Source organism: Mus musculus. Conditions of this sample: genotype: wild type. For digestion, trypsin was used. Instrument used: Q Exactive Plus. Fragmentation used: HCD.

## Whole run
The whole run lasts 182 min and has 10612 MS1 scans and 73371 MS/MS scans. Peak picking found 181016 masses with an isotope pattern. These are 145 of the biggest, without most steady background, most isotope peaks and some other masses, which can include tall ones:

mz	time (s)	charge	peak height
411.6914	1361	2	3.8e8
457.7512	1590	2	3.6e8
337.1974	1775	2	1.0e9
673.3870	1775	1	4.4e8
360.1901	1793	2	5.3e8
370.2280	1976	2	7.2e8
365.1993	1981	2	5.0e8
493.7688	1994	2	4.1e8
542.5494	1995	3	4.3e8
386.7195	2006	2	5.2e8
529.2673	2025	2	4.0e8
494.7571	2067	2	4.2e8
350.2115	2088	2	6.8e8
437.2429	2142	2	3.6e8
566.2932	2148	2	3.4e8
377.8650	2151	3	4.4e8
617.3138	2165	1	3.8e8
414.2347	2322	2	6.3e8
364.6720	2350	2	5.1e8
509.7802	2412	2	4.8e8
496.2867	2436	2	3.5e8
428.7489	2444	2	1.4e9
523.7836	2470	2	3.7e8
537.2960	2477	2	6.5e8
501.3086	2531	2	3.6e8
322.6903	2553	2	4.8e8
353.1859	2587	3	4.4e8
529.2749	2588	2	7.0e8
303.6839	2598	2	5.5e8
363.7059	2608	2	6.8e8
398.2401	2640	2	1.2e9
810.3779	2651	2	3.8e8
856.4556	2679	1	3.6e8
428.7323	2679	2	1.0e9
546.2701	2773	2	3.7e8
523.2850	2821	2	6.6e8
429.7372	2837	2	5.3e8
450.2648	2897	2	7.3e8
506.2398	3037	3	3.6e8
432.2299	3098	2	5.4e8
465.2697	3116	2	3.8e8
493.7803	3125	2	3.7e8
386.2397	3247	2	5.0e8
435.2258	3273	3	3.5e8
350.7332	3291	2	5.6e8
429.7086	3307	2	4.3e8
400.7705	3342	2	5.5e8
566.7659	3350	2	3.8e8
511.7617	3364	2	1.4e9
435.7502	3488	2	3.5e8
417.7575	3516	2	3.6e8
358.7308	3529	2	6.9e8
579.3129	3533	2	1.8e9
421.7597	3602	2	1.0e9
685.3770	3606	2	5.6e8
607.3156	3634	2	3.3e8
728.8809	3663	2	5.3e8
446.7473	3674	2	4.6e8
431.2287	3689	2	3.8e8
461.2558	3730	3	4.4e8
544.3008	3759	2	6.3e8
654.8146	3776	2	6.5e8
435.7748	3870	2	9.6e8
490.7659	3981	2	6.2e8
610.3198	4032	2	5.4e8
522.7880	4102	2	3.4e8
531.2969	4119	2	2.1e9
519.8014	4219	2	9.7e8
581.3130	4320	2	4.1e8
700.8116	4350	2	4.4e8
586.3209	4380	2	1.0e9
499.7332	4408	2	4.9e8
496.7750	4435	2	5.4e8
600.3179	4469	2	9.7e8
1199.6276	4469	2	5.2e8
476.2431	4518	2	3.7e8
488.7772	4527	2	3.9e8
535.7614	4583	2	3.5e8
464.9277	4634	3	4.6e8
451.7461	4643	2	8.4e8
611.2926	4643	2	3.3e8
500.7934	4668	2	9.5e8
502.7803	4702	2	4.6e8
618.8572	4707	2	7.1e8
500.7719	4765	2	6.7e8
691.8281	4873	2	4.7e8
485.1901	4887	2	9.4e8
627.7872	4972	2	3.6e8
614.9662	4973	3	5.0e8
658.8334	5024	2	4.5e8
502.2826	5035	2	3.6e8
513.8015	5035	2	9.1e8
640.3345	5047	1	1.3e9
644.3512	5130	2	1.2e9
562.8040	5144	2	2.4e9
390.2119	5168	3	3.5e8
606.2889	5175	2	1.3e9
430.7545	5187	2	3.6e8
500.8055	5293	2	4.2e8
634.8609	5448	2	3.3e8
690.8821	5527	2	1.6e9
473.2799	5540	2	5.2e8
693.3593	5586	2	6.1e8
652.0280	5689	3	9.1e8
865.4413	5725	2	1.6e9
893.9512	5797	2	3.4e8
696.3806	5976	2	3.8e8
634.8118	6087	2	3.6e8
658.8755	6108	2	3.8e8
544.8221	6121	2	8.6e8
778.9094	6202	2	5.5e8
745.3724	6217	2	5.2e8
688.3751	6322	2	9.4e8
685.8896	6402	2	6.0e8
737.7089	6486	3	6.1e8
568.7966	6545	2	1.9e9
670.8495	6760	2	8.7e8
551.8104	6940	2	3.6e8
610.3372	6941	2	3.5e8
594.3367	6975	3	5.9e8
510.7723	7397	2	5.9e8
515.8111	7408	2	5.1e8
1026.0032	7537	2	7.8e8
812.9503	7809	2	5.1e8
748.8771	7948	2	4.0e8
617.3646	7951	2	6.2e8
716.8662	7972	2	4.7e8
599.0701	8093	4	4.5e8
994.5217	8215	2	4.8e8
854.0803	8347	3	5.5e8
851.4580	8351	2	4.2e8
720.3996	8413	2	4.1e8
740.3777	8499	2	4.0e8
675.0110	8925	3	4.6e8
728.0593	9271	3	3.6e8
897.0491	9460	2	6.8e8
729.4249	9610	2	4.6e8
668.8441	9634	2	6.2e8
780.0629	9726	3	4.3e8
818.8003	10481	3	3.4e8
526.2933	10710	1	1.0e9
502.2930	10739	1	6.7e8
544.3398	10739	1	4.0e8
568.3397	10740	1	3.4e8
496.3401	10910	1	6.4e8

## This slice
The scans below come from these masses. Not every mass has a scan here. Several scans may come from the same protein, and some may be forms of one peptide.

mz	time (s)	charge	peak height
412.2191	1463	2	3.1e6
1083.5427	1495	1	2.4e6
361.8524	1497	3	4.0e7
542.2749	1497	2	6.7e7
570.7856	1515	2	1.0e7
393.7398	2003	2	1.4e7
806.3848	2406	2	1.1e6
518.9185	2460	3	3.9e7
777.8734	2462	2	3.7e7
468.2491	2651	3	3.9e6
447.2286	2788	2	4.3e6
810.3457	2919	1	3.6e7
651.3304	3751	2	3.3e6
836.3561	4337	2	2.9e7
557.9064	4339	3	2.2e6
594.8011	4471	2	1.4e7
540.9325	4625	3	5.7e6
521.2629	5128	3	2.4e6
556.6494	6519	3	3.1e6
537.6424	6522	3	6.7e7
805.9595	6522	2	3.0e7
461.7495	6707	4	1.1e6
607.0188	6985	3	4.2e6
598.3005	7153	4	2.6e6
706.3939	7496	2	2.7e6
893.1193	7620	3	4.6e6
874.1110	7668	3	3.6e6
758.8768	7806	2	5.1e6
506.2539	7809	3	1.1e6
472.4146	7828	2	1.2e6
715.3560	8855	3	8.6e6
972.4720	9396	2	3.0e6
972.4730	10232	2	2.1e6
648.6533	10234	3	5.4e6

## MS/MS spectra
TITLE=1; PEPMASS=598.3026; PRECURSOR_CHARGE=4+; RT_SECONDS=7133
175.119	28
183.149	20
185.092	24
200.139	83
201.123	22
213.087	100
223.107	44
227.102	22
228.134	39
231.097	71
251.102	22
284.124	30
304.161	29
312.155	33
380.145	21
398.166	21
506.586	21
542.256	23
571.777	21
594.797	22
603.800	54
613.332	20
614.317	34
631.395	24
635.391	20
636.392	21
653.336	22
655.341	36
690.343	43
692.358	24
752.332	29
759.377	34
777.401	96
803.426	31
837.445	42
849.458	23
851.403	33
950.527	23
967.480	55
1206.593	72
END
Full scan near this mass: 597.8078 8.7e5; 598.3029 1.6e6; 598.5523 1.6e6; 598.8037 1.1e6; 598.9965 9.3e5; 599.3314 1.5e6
Marked peaks: 613.332 -> y5; 849.458 -> y7 +HV; 1206.593 -> y10 +PQ(deam)M; 603.800 -> y10^2; 653.336 -> y11^2 +V; 759.377 -> y13^2 +PD; 506.586 -> y13^3; 542.256 -> b6; 655.341 -> b7 +I; 594.797 -> y10-18^2; 284.124 -> APD internal; 312.155 -> PDV internal
Candidate: GGAEVQIFAPDVPQ(deam)MHVIDHTK
Posterior probability: 0.85
Also possible: anything else (confidence 0.15)
Source protein: Glutamine amidotransferase-like class 1 domain-containing protein 3, mitochondrial (Gatd3, Q9D172)

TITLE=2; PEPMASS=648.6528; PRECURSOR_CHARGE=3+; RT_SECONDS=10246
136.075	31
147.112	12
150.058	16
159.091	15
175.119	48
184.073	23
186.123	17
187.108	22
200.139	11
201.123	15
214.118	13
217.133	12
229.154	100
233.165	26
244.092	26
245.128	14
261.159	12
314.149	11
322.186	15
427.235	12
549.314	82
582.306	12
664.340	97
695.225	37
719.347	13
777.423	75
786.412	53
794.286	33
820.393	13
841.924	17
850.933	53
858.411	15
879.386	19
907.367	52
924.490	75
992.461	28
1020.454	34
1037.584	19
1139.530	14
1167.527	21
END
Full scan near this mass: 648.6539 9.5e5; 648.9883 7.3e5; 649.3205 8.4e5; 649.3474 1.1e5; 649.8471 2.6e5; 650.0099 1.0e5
Marked peaks: 175.119 -> y1 +R; 322.186 -> y2 +F; 582.306 -> y4 +YP; 858.411 -> b8; 136.075 -> imm(Y)
Candidate: TESALNIEVEFEYPFR
Posterior probability: 0.90
Source protein: Synaptophysin (Syp, Q62277)

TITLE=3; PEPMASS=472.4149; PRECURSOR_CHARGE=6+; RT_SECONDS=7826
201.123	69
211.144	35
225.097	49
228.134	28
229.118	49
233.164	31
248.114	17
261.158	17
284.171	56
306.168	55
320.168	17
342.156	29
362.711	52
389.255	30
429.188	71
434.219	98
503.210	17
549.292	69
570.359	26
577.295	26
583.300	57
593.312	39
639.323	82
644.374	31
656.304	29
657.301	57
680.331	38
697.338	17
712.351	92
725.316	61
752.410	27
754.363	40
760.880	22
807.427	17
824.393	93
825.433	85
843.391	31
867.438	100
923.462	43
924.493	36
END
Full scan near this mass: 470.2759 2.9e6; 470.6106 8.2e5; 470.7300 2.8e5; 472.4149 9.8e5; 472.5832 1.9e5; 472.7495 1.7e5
Marked peaks: 284.171 -> y2 +HK; 549.292 -> y4 +HQ; 712.351 -> y5 +Y; 825.433 -> y6 +L; 924.493 -> y7 +V; 760.880 -> y13^2; 583.300 -> y16^3 +GGL; 342.156 -> b3 +FGH; 429.188 -> b4 +S; 639.323 -> b6 +PL; 320.168 -> b6^2; 752.410 -> b7 +I; 867.438 -> b8 +N(deam); 434.219 -> b8^2; 201.123 -> LS internal; 211.144 -> PL internal; 225.097 -> HS internal; 228.134 -> GGL internal; 229.118 -> IN(deam) internal
Candidate: FGHSPLIN(deam)LTGGLSHASDVVLYHQHK as its M+1 isotope
Posterior probability: 0.90
Source protein: Prolow-density lipoprotein receptor-related protein 1 (Lrp1, Q91ZX7)

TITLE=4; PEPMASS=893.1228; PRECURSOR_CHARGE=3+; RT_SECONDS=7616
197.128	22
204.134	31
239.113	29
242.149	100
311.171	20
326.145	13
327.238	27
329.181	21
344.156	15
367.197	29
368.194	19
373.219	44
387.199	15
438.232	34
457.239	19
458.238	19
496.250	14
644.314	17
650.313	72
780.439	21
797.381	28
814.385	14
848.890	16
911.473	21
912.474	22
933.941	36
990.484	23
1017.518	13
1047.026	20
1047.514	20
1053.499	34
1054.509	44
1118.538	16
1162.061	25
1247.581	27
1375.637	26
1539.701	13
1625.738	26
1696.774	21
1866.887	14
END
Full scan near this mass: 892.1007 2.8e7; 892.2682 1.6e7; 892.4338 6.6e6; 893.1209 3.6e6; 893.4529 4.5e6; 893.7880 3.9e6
Marked peaks: 204.134 -> y2 +GK; 367.197 -> y3 +Y; 438.232 -> y4 +A; 650.313 -> y6 +PD; 797.381 -> y7 +F; 1053.499 -> y10 +GAQ; 1247.581 -> y11 +H(cam); 1375.637 -> y13 +GA; 1625.738 -> y15 +SY; 1696.774 -> y16 +A; 848.890 -> y16^2; 1866.887 -> y18 +GL; 933.941 -> y18^2; 990.484 -> y19^2 +L; 1054.509 -> y21^2 +GA; 1118.538 -> y23^2 +GA; 1162.061 -> y24^2 +S; 242.149 -> b3 +LGA; 329.181 -> GALS internal
Candidate: LGALSGAGALGLASYGAH(cam)GAQFPDAYGK
Posterior probability: 0.75
Also possible: anything else (confidence 0.25)
Source protein: Transmembrane protein 256 (Tmem256, Q5F285), if the peptide is right

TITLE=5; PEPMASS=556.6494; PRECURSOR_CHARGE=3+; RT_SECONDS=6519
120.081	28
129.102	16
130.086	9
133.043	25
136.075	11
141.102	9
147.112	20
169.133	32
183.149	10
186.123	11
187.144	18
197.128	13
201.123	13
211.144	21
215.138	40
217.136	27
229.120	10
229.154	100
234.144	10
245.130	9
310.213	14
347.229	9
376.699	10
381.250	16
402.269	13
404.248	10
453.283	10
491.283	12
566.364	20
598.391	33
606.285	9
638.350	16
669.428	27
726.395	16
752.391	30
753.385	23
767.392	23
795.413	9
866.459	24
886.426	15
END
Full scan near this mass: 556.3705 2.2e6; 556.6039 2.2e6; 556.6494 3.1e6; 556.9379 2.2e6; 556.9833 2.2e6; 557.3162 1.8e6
Marked peaks: 147.112 -> y1 +K; 402.269 -> y4 +LAA; 598.391 -> y6 +PV; 669.428 -> y7 +A; 186.123 -> b1 +(cam)-K; 453.283 -> b4 +PIG; 566.364 -> b5 +L; 726.395 -> b6 +C(cam); 886.426 -> b7 +C(cam); 129.102 -> y1-18; 130.086 -> y1-17; 201.123 -> y2-17; 310.213 -> PVL internal; 381.250 -> PIGL internal; 133.043 -> imm(C(cam))
Candidate: (cam)-KPIGLC(cam)C(cam)IAPVLAAK
Posterior probability: 0.45
Also possible: K(cam)PIGLC(cam)C(cam)IAPVLAAK (confidence 0.40); anything else (confidence 0.15)
These differ only in where the modification sits.
Source protein: Glutamine amidotransferase-like class 1 domain-containing protein 3, mitochondrial (Gatd3, Q9D172)

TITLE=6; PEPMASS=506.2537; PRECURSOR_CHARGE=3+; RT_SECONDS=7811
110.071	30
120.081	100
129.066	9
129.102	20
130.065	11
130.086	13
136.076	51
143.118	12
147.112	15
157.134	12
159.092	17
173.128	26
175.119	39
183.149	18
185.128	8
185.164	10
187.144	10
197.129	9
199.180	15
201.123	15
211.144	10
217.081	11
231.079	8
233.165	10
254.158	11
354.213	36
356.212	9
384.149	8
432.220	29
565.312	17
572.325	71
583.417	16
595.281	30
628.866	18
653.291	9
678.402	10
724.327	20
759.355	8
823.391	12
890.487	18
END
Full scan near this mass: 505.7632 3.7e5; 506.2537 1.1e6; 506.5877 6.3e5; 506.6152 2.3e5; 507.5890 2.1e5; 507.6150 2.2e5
Marked peaks: 175.119 -> y1 +R; 432.220 -> y4 +GAE; 595.281 -> y5 +Y; 724.327 -> y6 +E; 823.391 -> y7 +V; 129.066 -> b2 +AG; 120.081 -> imm(F); 136.076 -> imm(Y)
Candidate: AGFFGTIVEYGAER
Posterior probability: 0.90
Source protein: DnaJ homolog subfamily C member 11 (Dnajc11, Q5U458)

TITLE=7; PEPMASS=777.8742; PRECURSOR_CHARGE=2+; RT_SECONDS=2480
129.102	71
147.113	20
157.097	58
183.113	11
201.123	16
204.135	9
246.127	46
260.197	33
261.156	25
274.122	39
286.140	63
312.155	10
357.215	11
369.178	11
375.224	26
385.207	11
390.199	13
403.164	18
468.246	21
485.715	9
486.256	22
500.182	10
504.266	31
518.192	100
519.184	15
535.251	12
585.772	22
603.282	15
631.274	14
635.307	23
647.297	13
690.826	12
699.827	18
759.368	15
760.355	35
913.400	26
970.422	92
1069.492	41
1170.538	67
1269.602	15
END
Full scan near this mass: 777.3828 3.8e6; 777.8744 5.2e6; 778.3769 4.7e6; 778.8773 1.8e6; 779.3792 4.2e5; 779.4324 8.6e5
Marked peaks: 147.113 -> y1 +K; 204.135 -> y2 +G; 261.156 -> y3 +G; 390.199 -> y4 +E; 647.297 -> y6 +QE; 913.400 -> y8 +HE; 970.422 -> y9 +G; 485.715 -> y9^2; 1069.492 -> y10 +V; 535.251 -> y10^2; 1170.538 -> y11 +T; 585.772 -> y11^2; 1269.602 -> y12 +V; 635.307 -> y12^2; 699.827 -> y13^2 +E; 157.097 -> b2 +GV; 286.140 -> b3 +E; 385.207 -> b4 +V; 486.256 -> b5 +T; 690.826 -> y13-18^2; 468.246 -> b5-18; 129.102 -> a2; 357.215 -> a4; 183.113 -> VT-18 internal; 201.123 -> VT internal
Candidate: GVEVTVGHEQEEGGK
Posterior probability: 0.99
Source protein: Glutamine amidotransferase-like class 1 domain-containing protein 3, mitochondrial (Gatd3, Q9D172)

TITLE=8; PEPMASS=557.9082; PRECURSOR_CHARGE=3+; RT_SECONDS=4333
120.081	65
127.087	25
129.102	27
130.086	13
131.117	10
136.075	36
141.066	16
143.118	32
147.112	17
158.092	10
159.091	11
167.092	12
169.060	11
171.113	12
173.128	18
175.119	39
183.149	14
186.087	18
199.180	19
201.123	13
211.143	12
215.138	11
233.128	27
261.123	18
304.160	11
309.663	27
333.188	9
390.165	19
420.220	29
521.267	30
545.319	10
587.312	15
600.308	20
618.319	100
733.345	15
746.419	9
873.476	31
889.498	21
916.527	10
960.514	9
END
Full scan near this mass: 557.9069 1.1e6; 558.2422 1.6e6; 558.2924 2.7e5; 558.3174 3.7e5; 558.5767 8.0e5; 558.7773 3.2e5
Marked peaks: 175.119 -> y1 +R; 333.188 -> y3 +SA; 420.220 -> y4 +S; 521.267 -> y5 +T; 618.319 -> y6 +P; 309.663 -> y6^2; 733.345 -> y7 +D; 186.087 -> b2 +AN; 600.308 -> y6-18; 169.060 -> b2-17; 158.092 -> a2; 233.128 -> PY-28 internal; 261.123 -> PY internal; 390.165 -> PYE internal; 120.081 -> imm(F); 136.075 -> imm(Y)
Candidate: ANPYEC(cam)GFDPTSSAR
Posterior probability: 0.99
Source protein: NADH-ubiquinone oxidoreductase chain 3 (mt-Nd3, P03899)

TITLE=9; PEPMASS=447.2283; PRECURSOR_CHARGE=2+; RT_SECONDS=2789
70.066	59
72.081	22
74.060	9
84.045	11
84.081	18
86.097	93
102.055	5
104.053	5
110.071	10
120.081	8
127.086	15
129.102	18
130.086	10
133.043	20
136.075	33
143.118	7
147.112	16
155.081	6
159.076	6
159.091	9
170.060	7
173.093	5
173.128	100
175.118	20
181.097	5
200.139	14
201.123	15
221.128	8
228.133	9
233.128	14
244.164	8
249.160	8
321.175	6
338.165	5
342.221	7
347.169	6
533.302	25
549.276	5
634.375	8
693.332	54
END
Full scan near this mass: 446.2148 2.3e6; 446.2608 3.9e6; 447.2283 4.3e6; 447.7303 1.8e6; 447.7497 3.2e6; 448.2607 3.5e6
Marked peaks: 175.118 -> y1 +R; 533.302 -> y5; 693.332 -> y6 +C(cam); 347.169 -> y6^2; 201.123 -> b2 +SI; 338.165 -> y6-18^2; 173.128 -> a2; 86.097 -> imm(L/I); 133.043 -> imm(C(cam))
Candidate: SIC(cam)SSLAR
Posterior probability: 0.90
Source protein: 3'(2'),5'-bisphosphate nucleotidase 1 (Bpnt1, Q9Z0S1)

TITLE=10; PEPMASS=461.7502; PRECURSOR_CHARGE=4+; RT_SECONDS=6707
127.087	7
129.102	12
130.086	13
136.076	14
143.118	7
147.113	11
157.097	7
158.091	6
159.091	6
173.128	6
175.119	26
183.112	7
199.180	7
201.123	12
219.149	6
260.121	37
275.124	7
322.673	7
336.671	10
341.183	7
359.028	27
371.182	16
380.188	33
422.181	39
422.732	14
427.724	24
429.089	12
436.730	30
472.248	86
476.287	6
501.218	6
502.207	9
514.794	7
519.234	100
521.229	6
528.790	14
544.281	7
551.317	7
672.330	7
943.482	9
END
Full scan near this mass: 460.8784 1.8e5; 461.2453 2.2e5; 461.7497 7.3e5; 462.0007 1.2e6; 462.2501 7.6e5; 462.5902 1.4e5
Marked peaks: 175.119 -> y1 +R; 422.181 -> y3 +SC(cam); 519.234 -> y4 +P; 260.121 -> y4^2; 275.124 -> b2 +HH; 672.330 -> b5 +FLH; 336.671 -> b5^2; 380.188 -> b6^2 +S; 436.730 -> b7^2 +L; 943.482 -> b8 +A; 472.248 -> b8^2; 528.790 -> b9^2 +L; 158.091 -> y1-17; 501.218 -> y4-18; 502.207 -> y4-17; 371.182 -> b6-18^2; 427.724 -> b7-18^2; 129.102 -> GV-28 internal; 157.097 -> GV internal; 173.128 -> SL-28 internal; 183.112 -> SL-18 internal; 201.123 -> SL internal; 341.183 -> GVPS internal
Candidate: HHFLHSLALLGVPSC(cam)R
Posterior probability: 0.99
Source protein: Transmembrane protein 256 (Tmem256, Q5F285)

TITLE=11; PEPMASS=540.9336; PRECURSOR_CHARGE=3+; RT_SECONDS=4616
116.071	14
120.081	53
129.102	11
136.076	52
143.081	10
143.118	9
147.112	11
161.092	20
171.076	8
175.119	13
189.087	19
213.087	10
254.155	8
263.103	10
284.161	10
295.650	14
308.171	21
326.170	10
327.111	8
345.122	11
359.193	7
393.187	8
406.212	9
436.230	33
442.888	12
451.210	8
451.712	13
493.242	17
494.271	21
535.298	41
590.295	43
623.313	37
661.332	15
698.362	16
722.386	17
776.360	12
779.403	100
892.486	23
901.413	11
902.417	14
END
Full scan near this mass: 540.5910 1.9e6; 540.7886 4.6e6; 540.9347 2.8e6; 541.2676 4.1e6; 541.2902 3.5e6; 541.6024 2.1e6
Marked peaks: 147.112 -> y1 +K; 406.212 -> y3 +C(cam)V; 493.242 -> y4 +S; 590.295 -> y5 +P; 295.650 -> y5^2; 661.332 -> y6 +A; 776.360 -> y7 +D; 308.171 -> b2 +(cam)-LH; 436.230 -> b3 +Q; 535.298 -> b4 +V; 698.362 -> b5 +Y; 129.102 -> y1-18; 143.118 -> a1; 263.103 -> FD internal; 327.111 -> PSC(cam)-18 internal; 345.122 -> PSC(cam) internal; 120.081 -> imm(F); 136.076 -> imm(Y)
Candidate: (cam)-LHQVYFDAPSC(cam)VK
Posterior probability: 0.55
Also possible: LH(cam)QVYFDAPSC(cam)VK (confidence 0.20); anything else (confidence 0.25)
These differ only in where the modification sits.
Source protein: Synaptophysin (Syp, Q62277), if the peptide is right

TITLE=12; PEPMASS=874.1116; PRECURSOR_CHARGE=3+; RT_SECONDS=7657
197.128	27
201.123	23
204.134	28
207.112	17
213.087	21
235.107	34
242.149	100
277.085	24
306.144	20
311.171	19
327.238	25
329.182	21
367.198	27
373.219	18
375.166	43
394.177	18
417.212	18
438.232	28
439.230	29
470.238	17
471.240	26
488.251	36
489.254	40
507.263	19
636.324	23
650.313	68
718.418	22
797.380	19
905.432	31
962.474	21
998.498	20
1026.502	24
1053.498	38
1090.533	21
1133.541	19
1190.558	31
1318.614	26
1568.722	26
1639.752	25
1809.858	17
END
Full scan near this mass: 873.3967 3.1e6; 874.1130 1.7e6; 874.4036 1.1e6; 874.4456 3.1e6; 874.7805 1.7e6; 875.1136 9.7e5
Marked peaks: 204.134 -> y2 +GK; 367.198 -> y3 +Y; 438.232 -> y4 +A; 650.313 -> y6 +PD; 797.380 -> y7 +F; 1053.498 -> y10 +GAQ; 1190.558 -> y11 +H; 1318.614 -> y13 +GA; 1568.722 -> y15 +SY; 1639.752 -> y16 +A; 1809.858 -> y18 +GL; 905.432 -> y18^2; 1133.541 -> y24^2; 242.149 -> b3 +LGA; 201.123 -> LS internal; 207.112 -> AY-28 internal; 213.087 -> PD internal; 235.107 -> AY internal; 329.182 -> GALS internal
Candidate: LGALSGAGALGLASYGAHGAQFPDAYGK
Posterior probability: 0.90
Source protein: Transmembrane protein 256 (Tmem256, Q5F285)

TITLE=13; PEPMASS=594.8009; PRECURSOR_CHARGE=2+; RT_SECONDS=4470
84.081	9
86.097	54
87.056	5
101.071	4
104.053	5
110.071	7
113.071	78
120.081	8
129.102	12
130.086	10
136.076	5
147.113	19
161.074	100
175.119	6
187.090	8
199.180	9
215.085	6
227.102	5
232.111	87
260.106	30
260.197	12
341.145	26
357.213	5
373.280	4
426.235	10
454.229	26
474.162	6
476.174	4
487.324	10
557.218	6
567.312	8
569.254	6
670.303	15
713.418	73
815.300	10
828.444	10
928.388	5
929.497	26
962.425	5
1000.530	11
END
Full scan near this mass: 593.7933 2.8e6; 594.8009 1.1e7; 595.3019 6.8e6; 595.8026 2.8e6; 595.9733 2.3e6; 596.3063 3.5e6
Marked peaks: 147.113 -> y1 +K; 260.197 -> y2 +I; 373.280 -> y3 +I; 487.324 -> y4 +N; 713.418 -> y6 +PE; 357.213 -> y6^2; 828.444 -> y7 +D; 929.497 -> y8 +T; 1000.530 -> y9 +A; 260.106 -> b2 +(cam)-MA; 129.102 -> y1-18; 130.086 -> y1-17; 161.074 -> a1; 232.111 -> a2; 227.102 -> PE internal; 341.145 -> PEN internal; 454.229 -> PENI internal; 567.312 -> PENII internal; 84.081 -> imm(K-17); 86.097 -> imm(L/I); 87.056 -> imm(N); 104.053 -> imm(M)
Candidate: (cam)-MATDPENIIK
Posterior probability: 0.80
Also possible: M(cam)ATDPENIIK (confidence 0.10)
These differ only in where the modification sits.
Source protein: Synaptophysin (Syp, Q62277)

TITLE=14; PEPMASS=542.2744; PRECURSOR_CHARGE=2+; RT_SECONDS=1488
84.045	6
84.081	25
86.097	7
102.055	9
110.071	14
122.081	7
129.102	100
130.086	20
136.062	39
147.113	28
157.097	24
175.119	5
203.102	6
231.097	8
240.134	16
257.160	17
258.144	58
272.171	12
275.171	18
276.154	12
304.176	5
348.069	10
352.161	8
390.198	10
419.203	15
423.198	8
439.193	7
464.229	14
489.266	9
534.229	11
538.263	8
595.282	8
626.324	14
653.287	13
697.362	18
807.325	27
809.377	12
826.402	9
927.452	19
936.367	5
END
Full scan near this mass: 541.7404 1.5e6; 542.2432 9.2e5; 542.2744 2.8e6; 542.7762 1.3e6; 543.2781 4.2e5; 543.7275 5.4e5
Marked peaks: 147.113 -> y1 +K; 275.171 -> y2 +Q; 390.198 -> y3 +D; 489.266 -> y4 +V; 626.324 -> y5 +H; 697.362 -> y6 +A; 826.402 -> y7 +E; 927.452 -> y8 +T; 464.229 -> y8^2; 157.097 -> b2 +GV; 258.144 -> b3 +T; 595.282 -> b6 +EAH; 809.377 -> b8 +VD; 130.086 -> y1-17; 257.160 -> y2-18; 240.134 -> b3-18; 129.102 -> a2; 203.102 -> TE-28 internal; 231.097 -> TE internal; 352.161 -> HVD internal; 423.198 -> AHVD internal; 439.193 -> TEAH internal; 84.045 -> imm(E-18); 84.081 -> imm(K-17); 102.055 -> imm(E); 110.071 -> imm(H)
Candidate: GVTEAHVDQK
Posterior probability: 0.99
Source protein: Glutamine amidotransferase-like class 1 domain-containing protein 3, mitochondrial (Gatd3, Q9D172)

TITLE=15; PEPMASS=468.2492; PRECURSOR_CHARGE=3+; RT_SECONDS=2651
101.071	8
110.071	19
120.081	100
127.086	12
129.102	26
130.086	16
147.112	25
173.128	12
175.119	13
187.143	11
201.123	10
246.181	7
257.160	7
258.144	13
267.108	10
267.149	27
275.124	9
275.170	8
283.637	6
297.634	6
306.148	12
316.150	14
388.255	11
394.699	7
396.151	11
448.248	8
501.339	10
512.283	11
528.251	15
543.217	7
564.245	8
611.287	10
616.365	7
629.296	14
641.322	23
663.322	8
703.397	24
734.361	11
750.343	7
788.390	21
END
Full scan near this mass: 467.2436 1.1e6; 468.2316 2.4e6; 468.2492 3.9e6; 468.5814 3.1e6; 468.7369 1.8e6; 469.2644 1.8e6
Marked peaks: 147.112 -> y1 +K; 275.170 -> y2 +Q; 388.255 -> y3 +L; 501.339 -> y4 +I; 616.365 -> y5 +D; 703.397 -> y6 +S; 528.251 -> b4; 629.296 -> b5 +T; 129.102 -> y1-18; 130.086 -> y1-17; 257.160 -> y2-18; 258.144 -> y2-17; 611.287 -> b5-18; 306.148 -> b5-18^2; 101.071 -> a1; 316.150 -> SDI internal
Candidate: QRENTASDILQK
Posterior probability: 0.99
Source protein: DnaJ homolog subfamily C member 11 (Dnajc11, Q5U458)

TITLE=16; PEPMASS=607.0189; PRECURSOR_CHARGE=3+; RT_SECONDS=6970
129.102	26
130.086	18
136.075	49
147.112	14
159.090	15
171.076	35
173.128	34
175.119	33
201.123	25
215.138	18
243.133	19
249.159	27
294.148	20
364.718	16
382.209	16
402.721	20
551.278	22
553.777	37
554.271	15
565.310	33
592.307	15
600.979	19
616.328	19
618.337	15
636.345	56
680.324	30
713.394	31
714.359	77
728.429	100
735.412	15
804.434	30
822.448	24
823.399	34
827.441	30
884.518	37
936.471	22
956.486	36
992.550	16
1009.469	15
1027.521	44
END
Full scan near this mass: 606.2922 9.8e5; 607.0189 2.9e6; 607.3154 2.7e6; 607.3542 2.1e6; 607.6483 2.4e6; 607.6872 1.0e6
Marked peaks: 147.112 -> y1 +K; 728.429 -> y7; 364.718 -> y7^2; 884.518 -> y9 +GV; 565.310 -> b6; 636.345 -> b7 +A; 735.412 -> b8 +V; 822.448 -> b9 +S; 992.550 -> b11 +IG; 129.102 -> y1-18; 130.086 -> y1-17; 215.138 -> y4-17^2; 618.337 -> b7-18; 804.434 -> b9-18; 402.721 -> b9-18^2; 382.209 -> GVPQ internal
Candidate: HSVLGAAVSIGVPQGVSLK
Posterior probability: 0.90
Source protein: DnaJ homolog subfamily C member 11 (Dnajc11, Q5U458)
Another precursor seems to contribute: TIRPMDIEAIEASVM(ox)K (3+, m/z 607.31): 294.148 -> y2; 680.324 -> y6; 714.359 -> b6; 827.441 -> b7; 956.486 -> b8; 1027.521 -> b9

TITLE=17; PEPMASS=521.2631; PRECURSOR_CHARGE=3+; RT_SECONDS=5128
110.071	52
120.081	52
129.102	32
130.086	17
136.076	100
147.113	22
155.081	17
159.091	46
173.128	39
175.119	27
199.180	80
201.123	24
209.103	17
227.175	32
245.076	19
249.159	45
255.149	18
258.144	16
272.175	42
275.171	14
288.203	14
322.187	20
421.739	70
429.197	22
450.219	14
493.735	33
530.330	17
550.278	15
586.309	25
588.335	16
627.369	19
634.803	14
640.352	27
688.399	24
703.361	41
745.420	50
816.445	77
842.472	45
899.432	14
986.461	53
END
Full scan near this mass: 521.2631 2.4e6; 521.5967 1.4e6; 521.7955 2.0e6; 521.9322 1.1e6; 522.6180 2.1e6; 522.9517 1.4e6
Marked peaks: 175.119 -> y1 +R; 640.352 -> y5; 899.432 -> y8 +SGN(deam); 450.219 -> y8^2; 986.461 -> y9 +S; 493.735 -> y9^2; 550.278 -> y10^2 +I; 634.803 -> y11-17^2; 249.159 -> a2; 110.071 -> imm(H); 136.076 -> imm(Y); 159.091 -> imm(W)
Candidate: LYWISSGN(deam)HTINR
Posterior probability: 0.75
Also possible: anything else (confidence 0.25)
Source protein: Prolow-density lipoprotein receptor-related protein 1 (Lrp1, Q91ZX7), if the peptide is right

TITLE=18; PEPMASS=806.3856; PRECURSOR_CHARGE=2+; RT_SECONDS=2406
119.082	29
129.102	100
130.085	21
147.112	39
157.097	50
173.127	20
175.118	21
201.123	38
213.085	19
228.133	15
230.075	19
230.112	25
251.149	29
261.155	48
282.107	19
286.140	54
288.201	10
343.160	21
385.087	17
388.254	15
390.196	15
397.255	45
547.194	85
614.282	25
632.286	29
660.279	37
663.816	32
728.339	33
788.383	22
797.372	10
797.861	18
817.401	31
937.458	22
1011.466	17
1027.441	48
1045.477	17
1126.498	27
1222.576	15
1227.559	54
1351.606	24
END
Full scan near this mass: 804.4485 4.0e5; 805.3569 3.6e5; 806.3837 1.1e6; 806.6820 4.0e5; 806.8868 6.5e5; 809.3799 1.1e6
Against scan 7, this peptide measures about 57.02 Da heavier. The peaks in common include that scan's b2, b3, y1, y3 and y4. Moved by the same mass, divided by the ion's charge: that scan's y9 to 1027.441, y10 to 1126.498, y11 to 1227.559, y11^2 to 614.282, y12^2 to 663.816.
Marked peaks: 147.112 -> y1 +K; 261.155 -> y3 +GG; 390.196 -> y4 +E; 1027.441 -> y9; 1126.498 -> y10 +V; 1227.559 -> y11 +T; 614.282 -> y11^2; 663.816 -> y12^2 +V; 728.339 -> y13^2 +E; 157.097 -> b2 +GV; 286.140 -> b3 +E; 1222.576 -> b11; 1351.606 -> b12 +E; 130.085 -> y1-17; 129.102 -> a2; 797.372 -> precursor-18^2; 797.861 -> precursor-17^2; 173.127 -> VT-28 internal; 201.123 -> VT internal
Candidate: GVEVTVGH(cam)EQEEGGK
Posterior probability: 0.60
Also possible: GVEVTVGHEQE(cam)EGGK (confidence 0.05); GVEVTVGHE(cam)QEEGGK (confidence 0.05); anything else (confidence 0.30)
These differ only in where the modification sits.
Source protein: Glutamine amidotransferase-like class 1 domain-containing protein 3, mitochondrial (Gatd3, Q9D172), if the peptide is right

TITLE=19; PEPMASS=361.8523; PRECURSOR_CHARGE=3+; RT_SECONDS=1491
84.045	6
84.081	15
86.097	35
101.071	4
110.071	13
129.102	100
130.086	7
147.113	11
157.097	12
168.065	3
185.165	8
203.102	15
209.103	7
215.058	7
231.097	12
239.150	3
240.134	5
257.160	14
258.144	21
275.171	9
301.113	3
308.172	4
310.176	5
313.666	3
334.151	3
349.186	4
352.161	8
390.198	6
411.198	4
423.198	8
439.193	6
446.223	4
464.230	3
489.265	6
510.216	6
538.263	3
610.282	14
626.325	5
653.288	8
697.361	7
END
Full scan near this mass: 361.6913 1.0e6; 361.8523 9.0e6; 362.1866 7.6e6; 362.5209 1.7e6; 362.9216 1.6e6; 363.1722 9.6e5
The same neutral mass as scan 14, at another charge and at about the same time. Recurring here: scan 14's b3, y1, y2, y3, y4, y5, y6 and y8^2.
Marked peaks: 147.113 -> y1 +K; 275.171 -> y2 +Q; 390.198 -> y3 +D; 489.265 -> y4 +V; 626.325 -> y5 +H; 313.666 -> y5^2; 697.361 -> y6 +A; 349.186 -> y6^2; 464.230 -> y8^2 +TE; 157.097 -> b2 +GV; 258.144 -> b3 +T; 130.086 -> y1-17; 257.160 -> y2-18; 240.134 -> b3-18; 129.102 -> a2; 203.102 -> TE-28 internal; 209.103 -> AH internal; 231.097 -> TE internal; 308.172 -> AHV internal; 352.161 -> HVD internal; 423.198 -> AHVD internal; 439.193 -> TEAH internal; 84.045 -> imm(E-18); 84.081 -> imm(K-17); 101.071 -> imm(Q); 110.071 -> imm(H)
Candidate: GVTEAHVDQK
Posterior probability: 0.99
Source protein: Glutamine amidotransferase-like class 1 domain-containing protein 3, mitochondrial (Gatd3, Q9D172)

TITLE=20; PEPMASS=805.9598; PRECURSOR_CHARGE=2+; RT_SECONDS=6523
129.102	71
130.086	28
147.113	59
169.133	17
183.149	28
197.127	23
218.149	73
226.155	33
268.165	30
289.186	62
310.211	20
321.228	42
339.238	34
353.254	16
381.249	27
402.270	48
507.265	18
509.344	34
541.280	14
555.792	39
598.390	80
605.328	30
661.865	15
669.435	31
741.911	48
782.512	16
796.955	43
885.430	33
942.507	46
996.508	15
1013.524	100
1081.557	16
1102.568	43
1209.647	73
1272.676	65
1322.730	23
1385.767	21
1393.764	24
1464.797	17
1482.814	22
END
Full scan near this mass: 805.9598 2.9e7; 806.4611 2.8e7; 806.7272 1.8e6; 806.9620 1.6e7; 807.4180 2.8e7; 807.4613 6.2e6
Marked peaks: 147.113 -> y1 +K; 218.149 -> y2 +A; 289.186 -> y3 +A; 402.270 -> y4 +L; 598.390 -> y6 +PV; 669.435 -> y7 +A; 782.512 -> y8 +I; 1102.568 -> y10 +C(cam)C(cam); 1272.676 -> y12 +GL; 1385.767 -> y13 +I; 1482.814 -> y14 +P; 741.911 -> y14^2; 226.155 -> b2 +KP; 339.238 -> b3 +I; 509.344 -> b5 +GL; 1013.524 -> b9; 507.265 -> b9^2; 555.792 -> b10^2 +P; 1209.647 -> b11 +V; 605.328 -> b11^2; 1322.730 -> b12 +L; 661.865 -> b12^2; 1393.764 -> b13 +A; 1464.797 -> b14 +A; 129.102 -> y1-18; 130.086 -> y1-17; 321.228 -> b3-18; 796.955 -> precursor-18^2; 169.133 -> PV-28 internal; 197.127 -> PV internal; 268.165 -> PIG internal; 310.211 -> PVL internal; 381.249 -> PIGL internal; 541.280 -> PIGLC(cam) internal
Candidate: KPIGLC(cam)C(cam)IAPVLAAK
Posterior probability: 0.99
Source protein: Glutamine amidotransferase-like class 1 domain-containing protein 3, mitochondrial (Gatd3, Q9D172)

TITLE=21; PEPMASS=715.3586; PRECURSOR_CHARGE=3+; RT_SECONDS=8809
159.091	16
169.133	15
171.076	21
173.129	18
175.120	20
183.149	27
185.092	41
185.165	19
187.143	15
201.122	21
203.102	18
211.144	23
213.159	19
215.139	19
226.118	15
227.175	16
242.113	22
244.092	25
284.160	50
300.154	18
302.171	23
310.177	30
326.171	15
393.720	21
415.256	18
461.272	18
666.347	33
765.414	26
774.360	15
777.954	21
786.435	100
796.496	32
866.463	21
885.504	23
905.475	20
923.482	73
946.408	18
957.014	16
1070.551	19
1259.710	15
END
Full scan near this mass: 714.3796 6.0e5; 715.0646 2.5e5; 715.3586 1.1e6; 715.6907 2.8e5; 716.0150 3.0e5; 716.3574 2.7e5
Marked peaks: 310.177 -> y2 +YK; 666.347 -> y5 +NEI; 765.414 -> y6 +V; 866.463 -> y7 +T; 923.482 -> y8 +G; 1070.551 -> y9 +F; 203.102 -> b2 +TT; 302.171 -> b3 +V; 415.256 -> b4 +L; 905.475 -> y8-18; 185.092 -> b2-18; 284.160 -> b3-18; 300.154 -> LAD internal
Candidate: TTVLLADMNDFGTVNEIYK
Posterior probability: 0.99
Source protein: 2-iminobutanoate/2-iminopropanoate deaminase (Rida, P52760)

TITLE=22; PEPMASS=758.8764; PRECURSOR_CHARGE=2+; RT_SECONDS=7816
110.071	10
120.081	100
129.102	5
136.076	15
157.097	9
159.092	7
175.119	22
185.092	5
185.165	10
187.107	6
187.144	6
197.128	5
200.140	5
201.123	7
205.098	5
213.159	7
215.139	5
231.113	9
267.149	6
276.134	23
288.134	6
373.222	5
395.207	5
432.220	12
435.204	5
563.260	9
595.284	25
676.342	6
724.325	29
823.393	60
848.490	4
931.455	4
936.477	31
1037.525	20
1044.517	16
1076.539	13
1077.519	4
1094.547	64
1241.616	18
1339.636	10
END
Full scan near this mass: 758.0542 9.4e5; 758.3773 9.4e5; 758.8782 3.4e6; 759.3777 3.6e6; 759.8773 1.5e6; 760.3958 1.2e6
Same neutral mass as scan 6, in a different charge state and at about the same time. The peaks in common include scan 6's y1, y4, y5, y6 and y7.
Marked peaks: 175.119 -> y1 +R; 432.220 -> y4 +GAE; 595.284 -> y5 +Y; 724.325 -> y6 +E; 823.393 -> y7 +V; 936.477 -> y8 +I; 1037.525 -> y9 +T; 1094.547 -> y10 +G; 1241.616 -> y11 +F; 276.134 -> b3 +AGF; 1076.539 -> y10-18; 1077.519 -> y10-17; 563.260 -> b6-18; 676.342 -> b7-18; 185.165 -> IV-28 internal; 187.144 -> TI-28 internal; 197.128 -> TI-18 internal; 205.098 -> GF internal; 213.159 -> IV internal; 215.139 -> TI internal; 120.081 -> imm(F); 136.076 -> imm(Y)
Candidate: AGFFGTIVEYGAER
Posterior probability: 0.99
Source protein: DnaJ homolog subfamily C member 11 (Dnajc11, Q5U458)

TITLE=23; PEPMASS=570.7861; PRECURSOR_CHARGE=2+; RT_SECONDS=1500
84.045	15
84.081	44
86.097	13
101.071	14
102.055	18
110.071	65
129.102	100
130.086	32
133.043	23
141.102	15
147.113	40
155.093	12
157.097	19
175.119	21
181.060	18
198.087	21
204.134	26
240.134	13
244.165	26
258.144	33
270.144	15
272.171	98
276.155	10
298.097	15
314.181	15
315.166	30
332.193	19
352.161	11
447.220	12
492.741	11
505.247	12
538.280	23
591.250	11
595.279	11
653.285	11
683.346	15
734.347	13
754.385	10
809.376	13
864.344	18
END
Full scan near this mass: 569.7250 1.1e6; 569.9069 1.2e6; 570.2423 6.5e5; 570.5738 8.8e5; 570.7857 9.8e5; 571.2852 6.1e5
Marked peaks: nothing assigned
Candidate: none found

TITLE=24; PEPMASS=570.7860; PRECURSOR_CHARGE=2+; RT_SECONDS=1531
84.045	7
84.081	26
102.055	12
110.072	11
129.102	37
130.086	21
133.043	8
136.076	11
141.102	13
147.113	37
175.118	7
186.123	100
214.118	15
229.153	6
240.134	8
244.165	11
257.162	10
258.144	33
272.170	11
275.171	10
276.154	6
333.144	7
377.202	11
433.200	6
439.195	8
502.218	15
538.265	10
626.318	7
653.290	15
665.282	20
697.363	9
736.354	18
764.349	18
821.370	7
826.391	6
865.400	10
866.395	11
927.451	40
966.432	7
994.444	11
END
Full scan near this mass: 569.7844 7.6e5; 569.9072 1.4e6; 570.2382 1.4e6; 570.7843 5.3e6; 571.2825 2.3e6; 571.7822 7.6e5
Against scan 19, the neutral mass is about 57.02 Da heavier. Recurring here: that scan's y1, y2, y5 and y6. Shifted by that mass: that scan's b2 to 214.118.
Marked peaks: 147.113 -> y1 +K; 275.171 -> y2 +Q; 626.318 -> y5 +HVD; 697.363 -> y6 +A; 826.391 -> y7 +E; 927.451 -> y8 +T; 214.118 -> b2 +(cam)-GV; 866.395 -> b8; 994.444 -> b9 +Q; 129.102 -> y1-18; 130.086 -> y1-17; 257.162 -> y2-18; 258.144 -> y2-17; 186.123 -> a2; 439.195 -> TEAH internal; 84.045 -> imm(E-18); 84.081 -> imm(K-17); 102.055 -> imm(E); 110.072 -> imm(H)
Candidate: (cam)-GVTEAHVDQK
Posterior probability: 0.65
Also possible: anything else (confidence 0.35)
Source protein: Glutamine amidotransferase-like class 1 domain-containing protein 3, mitochondrial (Gatd3, Q9D172), if the peptide is right

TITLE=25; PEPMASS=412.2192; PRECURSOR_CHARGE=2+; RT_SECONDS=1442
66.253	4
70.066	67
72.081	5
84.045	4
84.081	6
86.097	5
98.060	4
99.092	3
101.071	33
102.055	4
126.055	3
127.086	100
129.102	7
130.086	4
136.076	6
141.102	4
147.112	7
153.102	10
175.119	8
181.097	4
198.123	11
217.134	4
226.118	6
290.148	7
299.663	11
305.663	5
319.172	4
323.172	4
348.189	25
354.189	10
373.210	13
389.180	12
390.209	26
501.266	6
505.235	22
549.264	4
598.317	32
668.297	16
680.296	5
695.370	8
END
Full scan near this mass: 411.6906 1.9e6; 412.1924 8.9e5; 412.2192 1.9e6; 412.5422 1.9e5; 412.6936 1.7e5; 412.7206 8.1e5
Marked peaks: nothing assigned
Candidate: not identified

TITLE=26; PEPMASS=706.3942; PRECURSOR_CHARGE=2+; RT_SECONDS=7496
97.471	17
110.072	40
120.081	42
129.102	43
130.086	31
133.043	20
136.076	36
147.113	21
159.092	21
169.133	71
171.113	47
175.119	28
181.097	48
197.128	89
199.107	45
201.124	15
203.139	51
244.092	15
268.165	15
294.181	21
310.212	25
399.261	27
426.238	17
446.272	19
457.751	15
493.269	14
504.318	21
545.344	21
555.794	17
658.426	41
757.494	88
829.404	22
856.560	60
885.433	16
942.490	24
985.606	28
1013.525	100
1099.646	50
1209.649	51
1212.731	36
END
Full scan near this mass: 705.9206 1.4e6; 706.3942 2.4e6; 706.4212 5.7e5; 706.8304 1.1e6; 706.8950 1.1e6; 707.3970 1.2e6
Against scan 20, this peptide measures about 199.13 Da lighter. The peaks in common include that scan's b9, b10^2 and b11. Shifted by that mass: that scan's y4 to 203.139 (y2 here), y6 to 399.261 (y4 here).
Marked peaks: 203.139 -> y2 +LA; 399.261 -> y4 +PV; 829.404 -> b7; 942.490 -> b8 +I; 1013.525 -> b9 +A; 555.794 -> b10^2 +P; 1209.649 -> b11 +V; 268.165 -> PIG internal; 310.212 -> PVL internal; 133.043 -> imm(C(cam))
Candidate: KPIGLC(cam)C(cam)IAPVLA
Posterior probability: 0.90
Source protein: Glutamine amidotransferase-like class 1 domain-containing protein 3, mitochondrial (Gatd3, Q9D172)

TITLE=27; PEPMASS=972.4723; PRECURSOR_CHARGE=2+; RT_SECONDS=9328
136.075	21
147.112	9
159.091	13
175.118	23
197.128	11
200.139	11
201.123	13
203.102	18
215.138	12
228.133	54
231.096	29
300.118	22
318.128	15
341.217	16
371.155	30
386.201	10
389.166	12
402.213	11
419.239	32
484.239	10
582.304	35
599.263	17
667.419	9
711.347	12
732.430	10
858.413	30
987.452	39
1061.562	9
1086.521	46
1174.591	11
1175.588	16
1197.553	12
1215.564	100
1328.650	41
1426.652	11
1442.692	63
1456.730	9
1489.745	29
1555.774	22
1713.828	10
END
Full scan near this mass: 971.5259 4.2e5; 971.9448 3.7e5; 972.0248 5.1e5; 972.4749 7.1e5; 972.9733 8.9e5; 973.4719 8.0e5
Same neutral mass as scan 2, at another charge, but 15 min earlier. The peaks in common include that scan's b8, y1 and y4.
Marked peaks: 175.118 -> y1 +R; 419.239 -> y3 +PF; 582.304 -> y4 +Y; 711.347 -> y5 +E; 987.452 -> y7 +EF; 1215.564 -> y9 +EV; 1328.650 -> y10 +I; 1442.692 -> y11 +N; 1555.774 -> y12 +L; 1713.828 -> y14 +SA; 231.096 -> b2 +TE; 318.128 -> b3 +S; 389.166 -> b4 +A; 858.413 -> b8; 1086.521 -> b10 +VE; 402.213 -> y3-17; 1197.553 -> y9-18; 300.118 -> b3-18; 371.155 -> b4-18; 484.239 -> b5-18; 599.263 -> b6-17; 203.102 -> a2; 200.139 -> LN-28 internal; 228.133 -> LN internal; 341.217 -> LNI internal; 386.201 -> SALN internal; 136.075 -> imm(Y)
Candidate: TESALNIEVEFEYPFR
Posterior probability: 0.99
Source protein: Synaptophysin (Syp, Q62277)

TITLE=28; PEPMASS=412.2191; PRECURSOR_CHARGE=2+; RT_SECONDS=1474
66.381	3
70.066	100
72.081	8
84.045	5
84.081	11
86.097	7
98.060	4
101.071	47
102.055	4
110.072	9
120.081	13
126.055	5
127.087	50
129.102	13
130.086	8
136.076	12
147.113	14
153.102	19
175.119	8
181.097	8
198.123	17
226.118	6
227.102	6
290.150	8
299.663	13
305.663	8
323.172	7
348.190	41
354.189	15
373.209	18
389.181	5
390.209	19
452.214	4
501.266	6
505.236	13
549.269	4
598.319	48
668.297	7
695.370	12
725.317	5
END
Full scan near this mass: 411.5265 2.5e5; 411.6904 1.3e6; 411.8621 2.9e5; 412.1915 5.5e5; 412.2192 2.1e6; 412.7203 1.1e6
Marked peaks: 147.113 -> y1 +K; 373.209 -> y3 +PE; 501.266 -> y5 +GA; 598.319 -> y6 +P; 299.663 -> y6^2; 695.370 -> y7 +P; 348.190 -> y7^2; 226.118 -> b2 +(cam)-AP; 323.172 -> b3 +P; 129.102 -> y1-18; 130.086 -> y1-17; 101.071 -> a1; 198.123 -> a2; 227.102 -> PE internal; 452.214 -> PGAPE internal; 549.269 -> PPGAPE internal; 70.066 -> imm(P); 84.045 -> imm(E-18); 84.081 -> imm(K-17); 102.055 -> imm(E)
Candidate: (cam)-APPGAPEK
Posterior probability: 0.85
Also possible: anything else (confidence 0.15)
Source protein: Synaptophysin (Syp, Q62277)

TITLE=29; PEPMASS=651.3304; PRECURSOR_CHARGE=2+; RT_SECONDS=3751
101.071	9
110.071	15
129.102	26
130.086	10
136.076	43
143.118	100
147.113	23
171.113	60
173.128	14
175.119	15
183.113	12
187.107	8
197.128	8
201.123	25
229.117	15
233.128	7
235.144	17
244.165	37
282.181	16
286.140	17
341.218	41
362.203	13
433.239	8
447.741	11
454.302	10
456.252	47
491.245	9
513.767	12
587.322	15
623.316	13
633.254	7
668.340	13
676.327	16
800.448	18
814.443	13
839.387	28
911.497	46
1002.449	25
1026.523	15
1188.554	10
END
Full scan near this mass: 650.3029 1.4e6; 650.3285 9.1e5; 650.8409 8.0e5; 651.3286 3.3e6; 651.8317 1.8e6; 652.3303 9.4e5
Marked peaks: 147.113 -> y1 +K; 491.245 -> y5; 800.448 -> y8 +PIV; 229.117 -> b2 +LN(deam); 286.140 -> b3 +G; 129.102 -> y1-18; 130.086 -> y1-17; 201.123 -> a2
Candidate: LN(deam)GTDPIVAADSK
Posterior probability: 0.85
Also possible: anything else (confidence 0.15)
Source protein: Prolow-density lipoprotein receptor-related protein 1 (Lrp1, Q91ZX7)

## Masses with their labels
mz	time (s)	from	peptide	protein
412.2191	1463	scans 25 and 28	(cam)-APPGAPEK	Syp
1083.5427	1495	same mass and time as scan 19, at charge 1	GVTEAHVDQK	Gatd3
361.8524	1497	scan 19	GVTEAHVDQK	Gatd3
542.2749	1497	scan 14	GVTEAHVDQK	Gatd3
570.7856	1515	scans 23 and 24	(cam)-GVTEAHVDQK (uncertain)	Gatd3, if the peptide is right
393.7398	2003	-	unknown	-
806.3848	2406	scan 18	GVEVTVGH(cam)EQEEGGK (uncertain)	Gatd3, if the peptide is right
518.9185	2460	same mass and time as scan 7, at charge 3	GVEVTVGHEQEEGGK	Gatd3
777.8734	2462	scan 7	GVEVTVGHEQEEGGK	Gatd3
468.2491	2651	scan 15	QRENTASDILQK	Dnajc11
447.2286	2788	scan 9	SIC(cam)SSLAR	Bpnt1
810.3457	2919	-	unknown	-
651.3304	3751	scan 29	LN(deam)GTDPIVAADSK	Lrp1
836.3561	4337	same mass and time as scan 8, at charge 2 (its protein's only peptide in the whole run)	ANPYEC(cam)GFDPTSSAR	mt-Nd3 (rests on one peptide)
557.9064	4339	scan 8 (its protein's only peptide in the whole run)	ANPYEC(cam)GFDPTSSAR	mt-Nd3 (rests on one peptide)
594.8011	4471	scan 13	(cam)-MATDPENIIK (site uncertain)	Syp
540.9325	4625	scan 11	(cam)-LHQVYFDAPSC(cam)VK (uncertain)	Syp, if the peptide is right
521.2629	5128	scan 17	LYWISSGN(deam)HTINR (uncertain)	Lrp1, if the peptide is right
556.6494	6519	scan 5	(cam)-KPIGLC(cam)C(cam)IAPVLAAK (site uncertain)	Gatd3
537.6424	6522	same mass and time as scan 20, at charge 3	KPIGLC(cam)C(cam)IAPVLAAK	Gatd3
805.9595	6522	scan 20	KPIGLC(cam)C(cam)IAPVLAAK	Gatd3
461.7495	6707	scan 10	HHFLHSLALLGVPSC(cam)R	Tmem256
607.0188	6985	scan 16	HSVLGAAVSIGVPQGVSLK	Dnajc11
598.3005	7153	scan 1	GGAEVQIFAPDVPQ(deam)MHVIDHTK	Gatd3
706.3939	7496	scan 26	KPIGLC(cam)C(cam)IAPVLA	Gatd3
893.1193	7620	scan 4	LGALSGAGALGLASYGAH(cam)GAQFPDAYGK (uncertain)	Tmem256, if the peptide is right
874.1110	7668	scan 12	LGALSGAGALGLASYGAHGAQFPDAYGK	Tmem256
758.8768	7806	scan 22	AGFFGTIVEYGAER	Dnajc11
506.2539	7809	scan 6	AGFFGTIVEYGAER	Dnajc11
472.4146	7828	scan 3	FGHSPLIN(deam)LTGGLSHASDVVLYHQHK as its M+1 isotope	Lrp1
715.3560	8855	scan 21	TTVLLADMNDFGTVNEIYK	Rida
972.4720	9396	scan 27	TESALNIEVEFEYPFR	Syp
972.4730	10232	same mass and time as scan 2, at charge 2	TESALNIEVEFEYPFR	Syp
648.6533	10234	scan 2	TESALNIEVEFEYPFR	Syp

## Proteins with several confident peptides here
- Scans 1, 5, 7, 14, 19, 20 and 26: 5 peptides of Glutamine amidotransferase-like class 1 domain-containing protein 3, mitochondrial (Gatd3, Q9D172). These scans cover residues 71-92, 169-183, 187-201 and 222-231 of its 266 residues. Scans 18 and 24 may belong here too.
- Scans 2, 13, 27 and 28: 3 peptides of Synaptophysin (Syp, Q62277). These scans cover residues 61-76, 170-179 and 236-243 of its 314 residues. Scan 11 may belong here too.
- Scans 3 and 29: 2 peptides of Prolow-density lipoprotein receptor-related protein 1 (Lrp1, Q91ZX7). These scans cover residues 4075-4087 and 4119-4144 of its 4545 residues. Scan 17 may belong here too.
- Scans 6, 15, 16 and 22: 3 peptides of DnaJ homolog subfamily C member 11 (Dnajc11, Q5U458). These scans cover residues 328-341, 346-364 and 423-434 of its 559 residues.
- Scans 10 and 12: 2 peptides of Transmembrane protein 256 (Tmem256, Q5F285). These scans cover residues 11-38 and 47-62 of its 113 residues. Scan 4 may belong here too.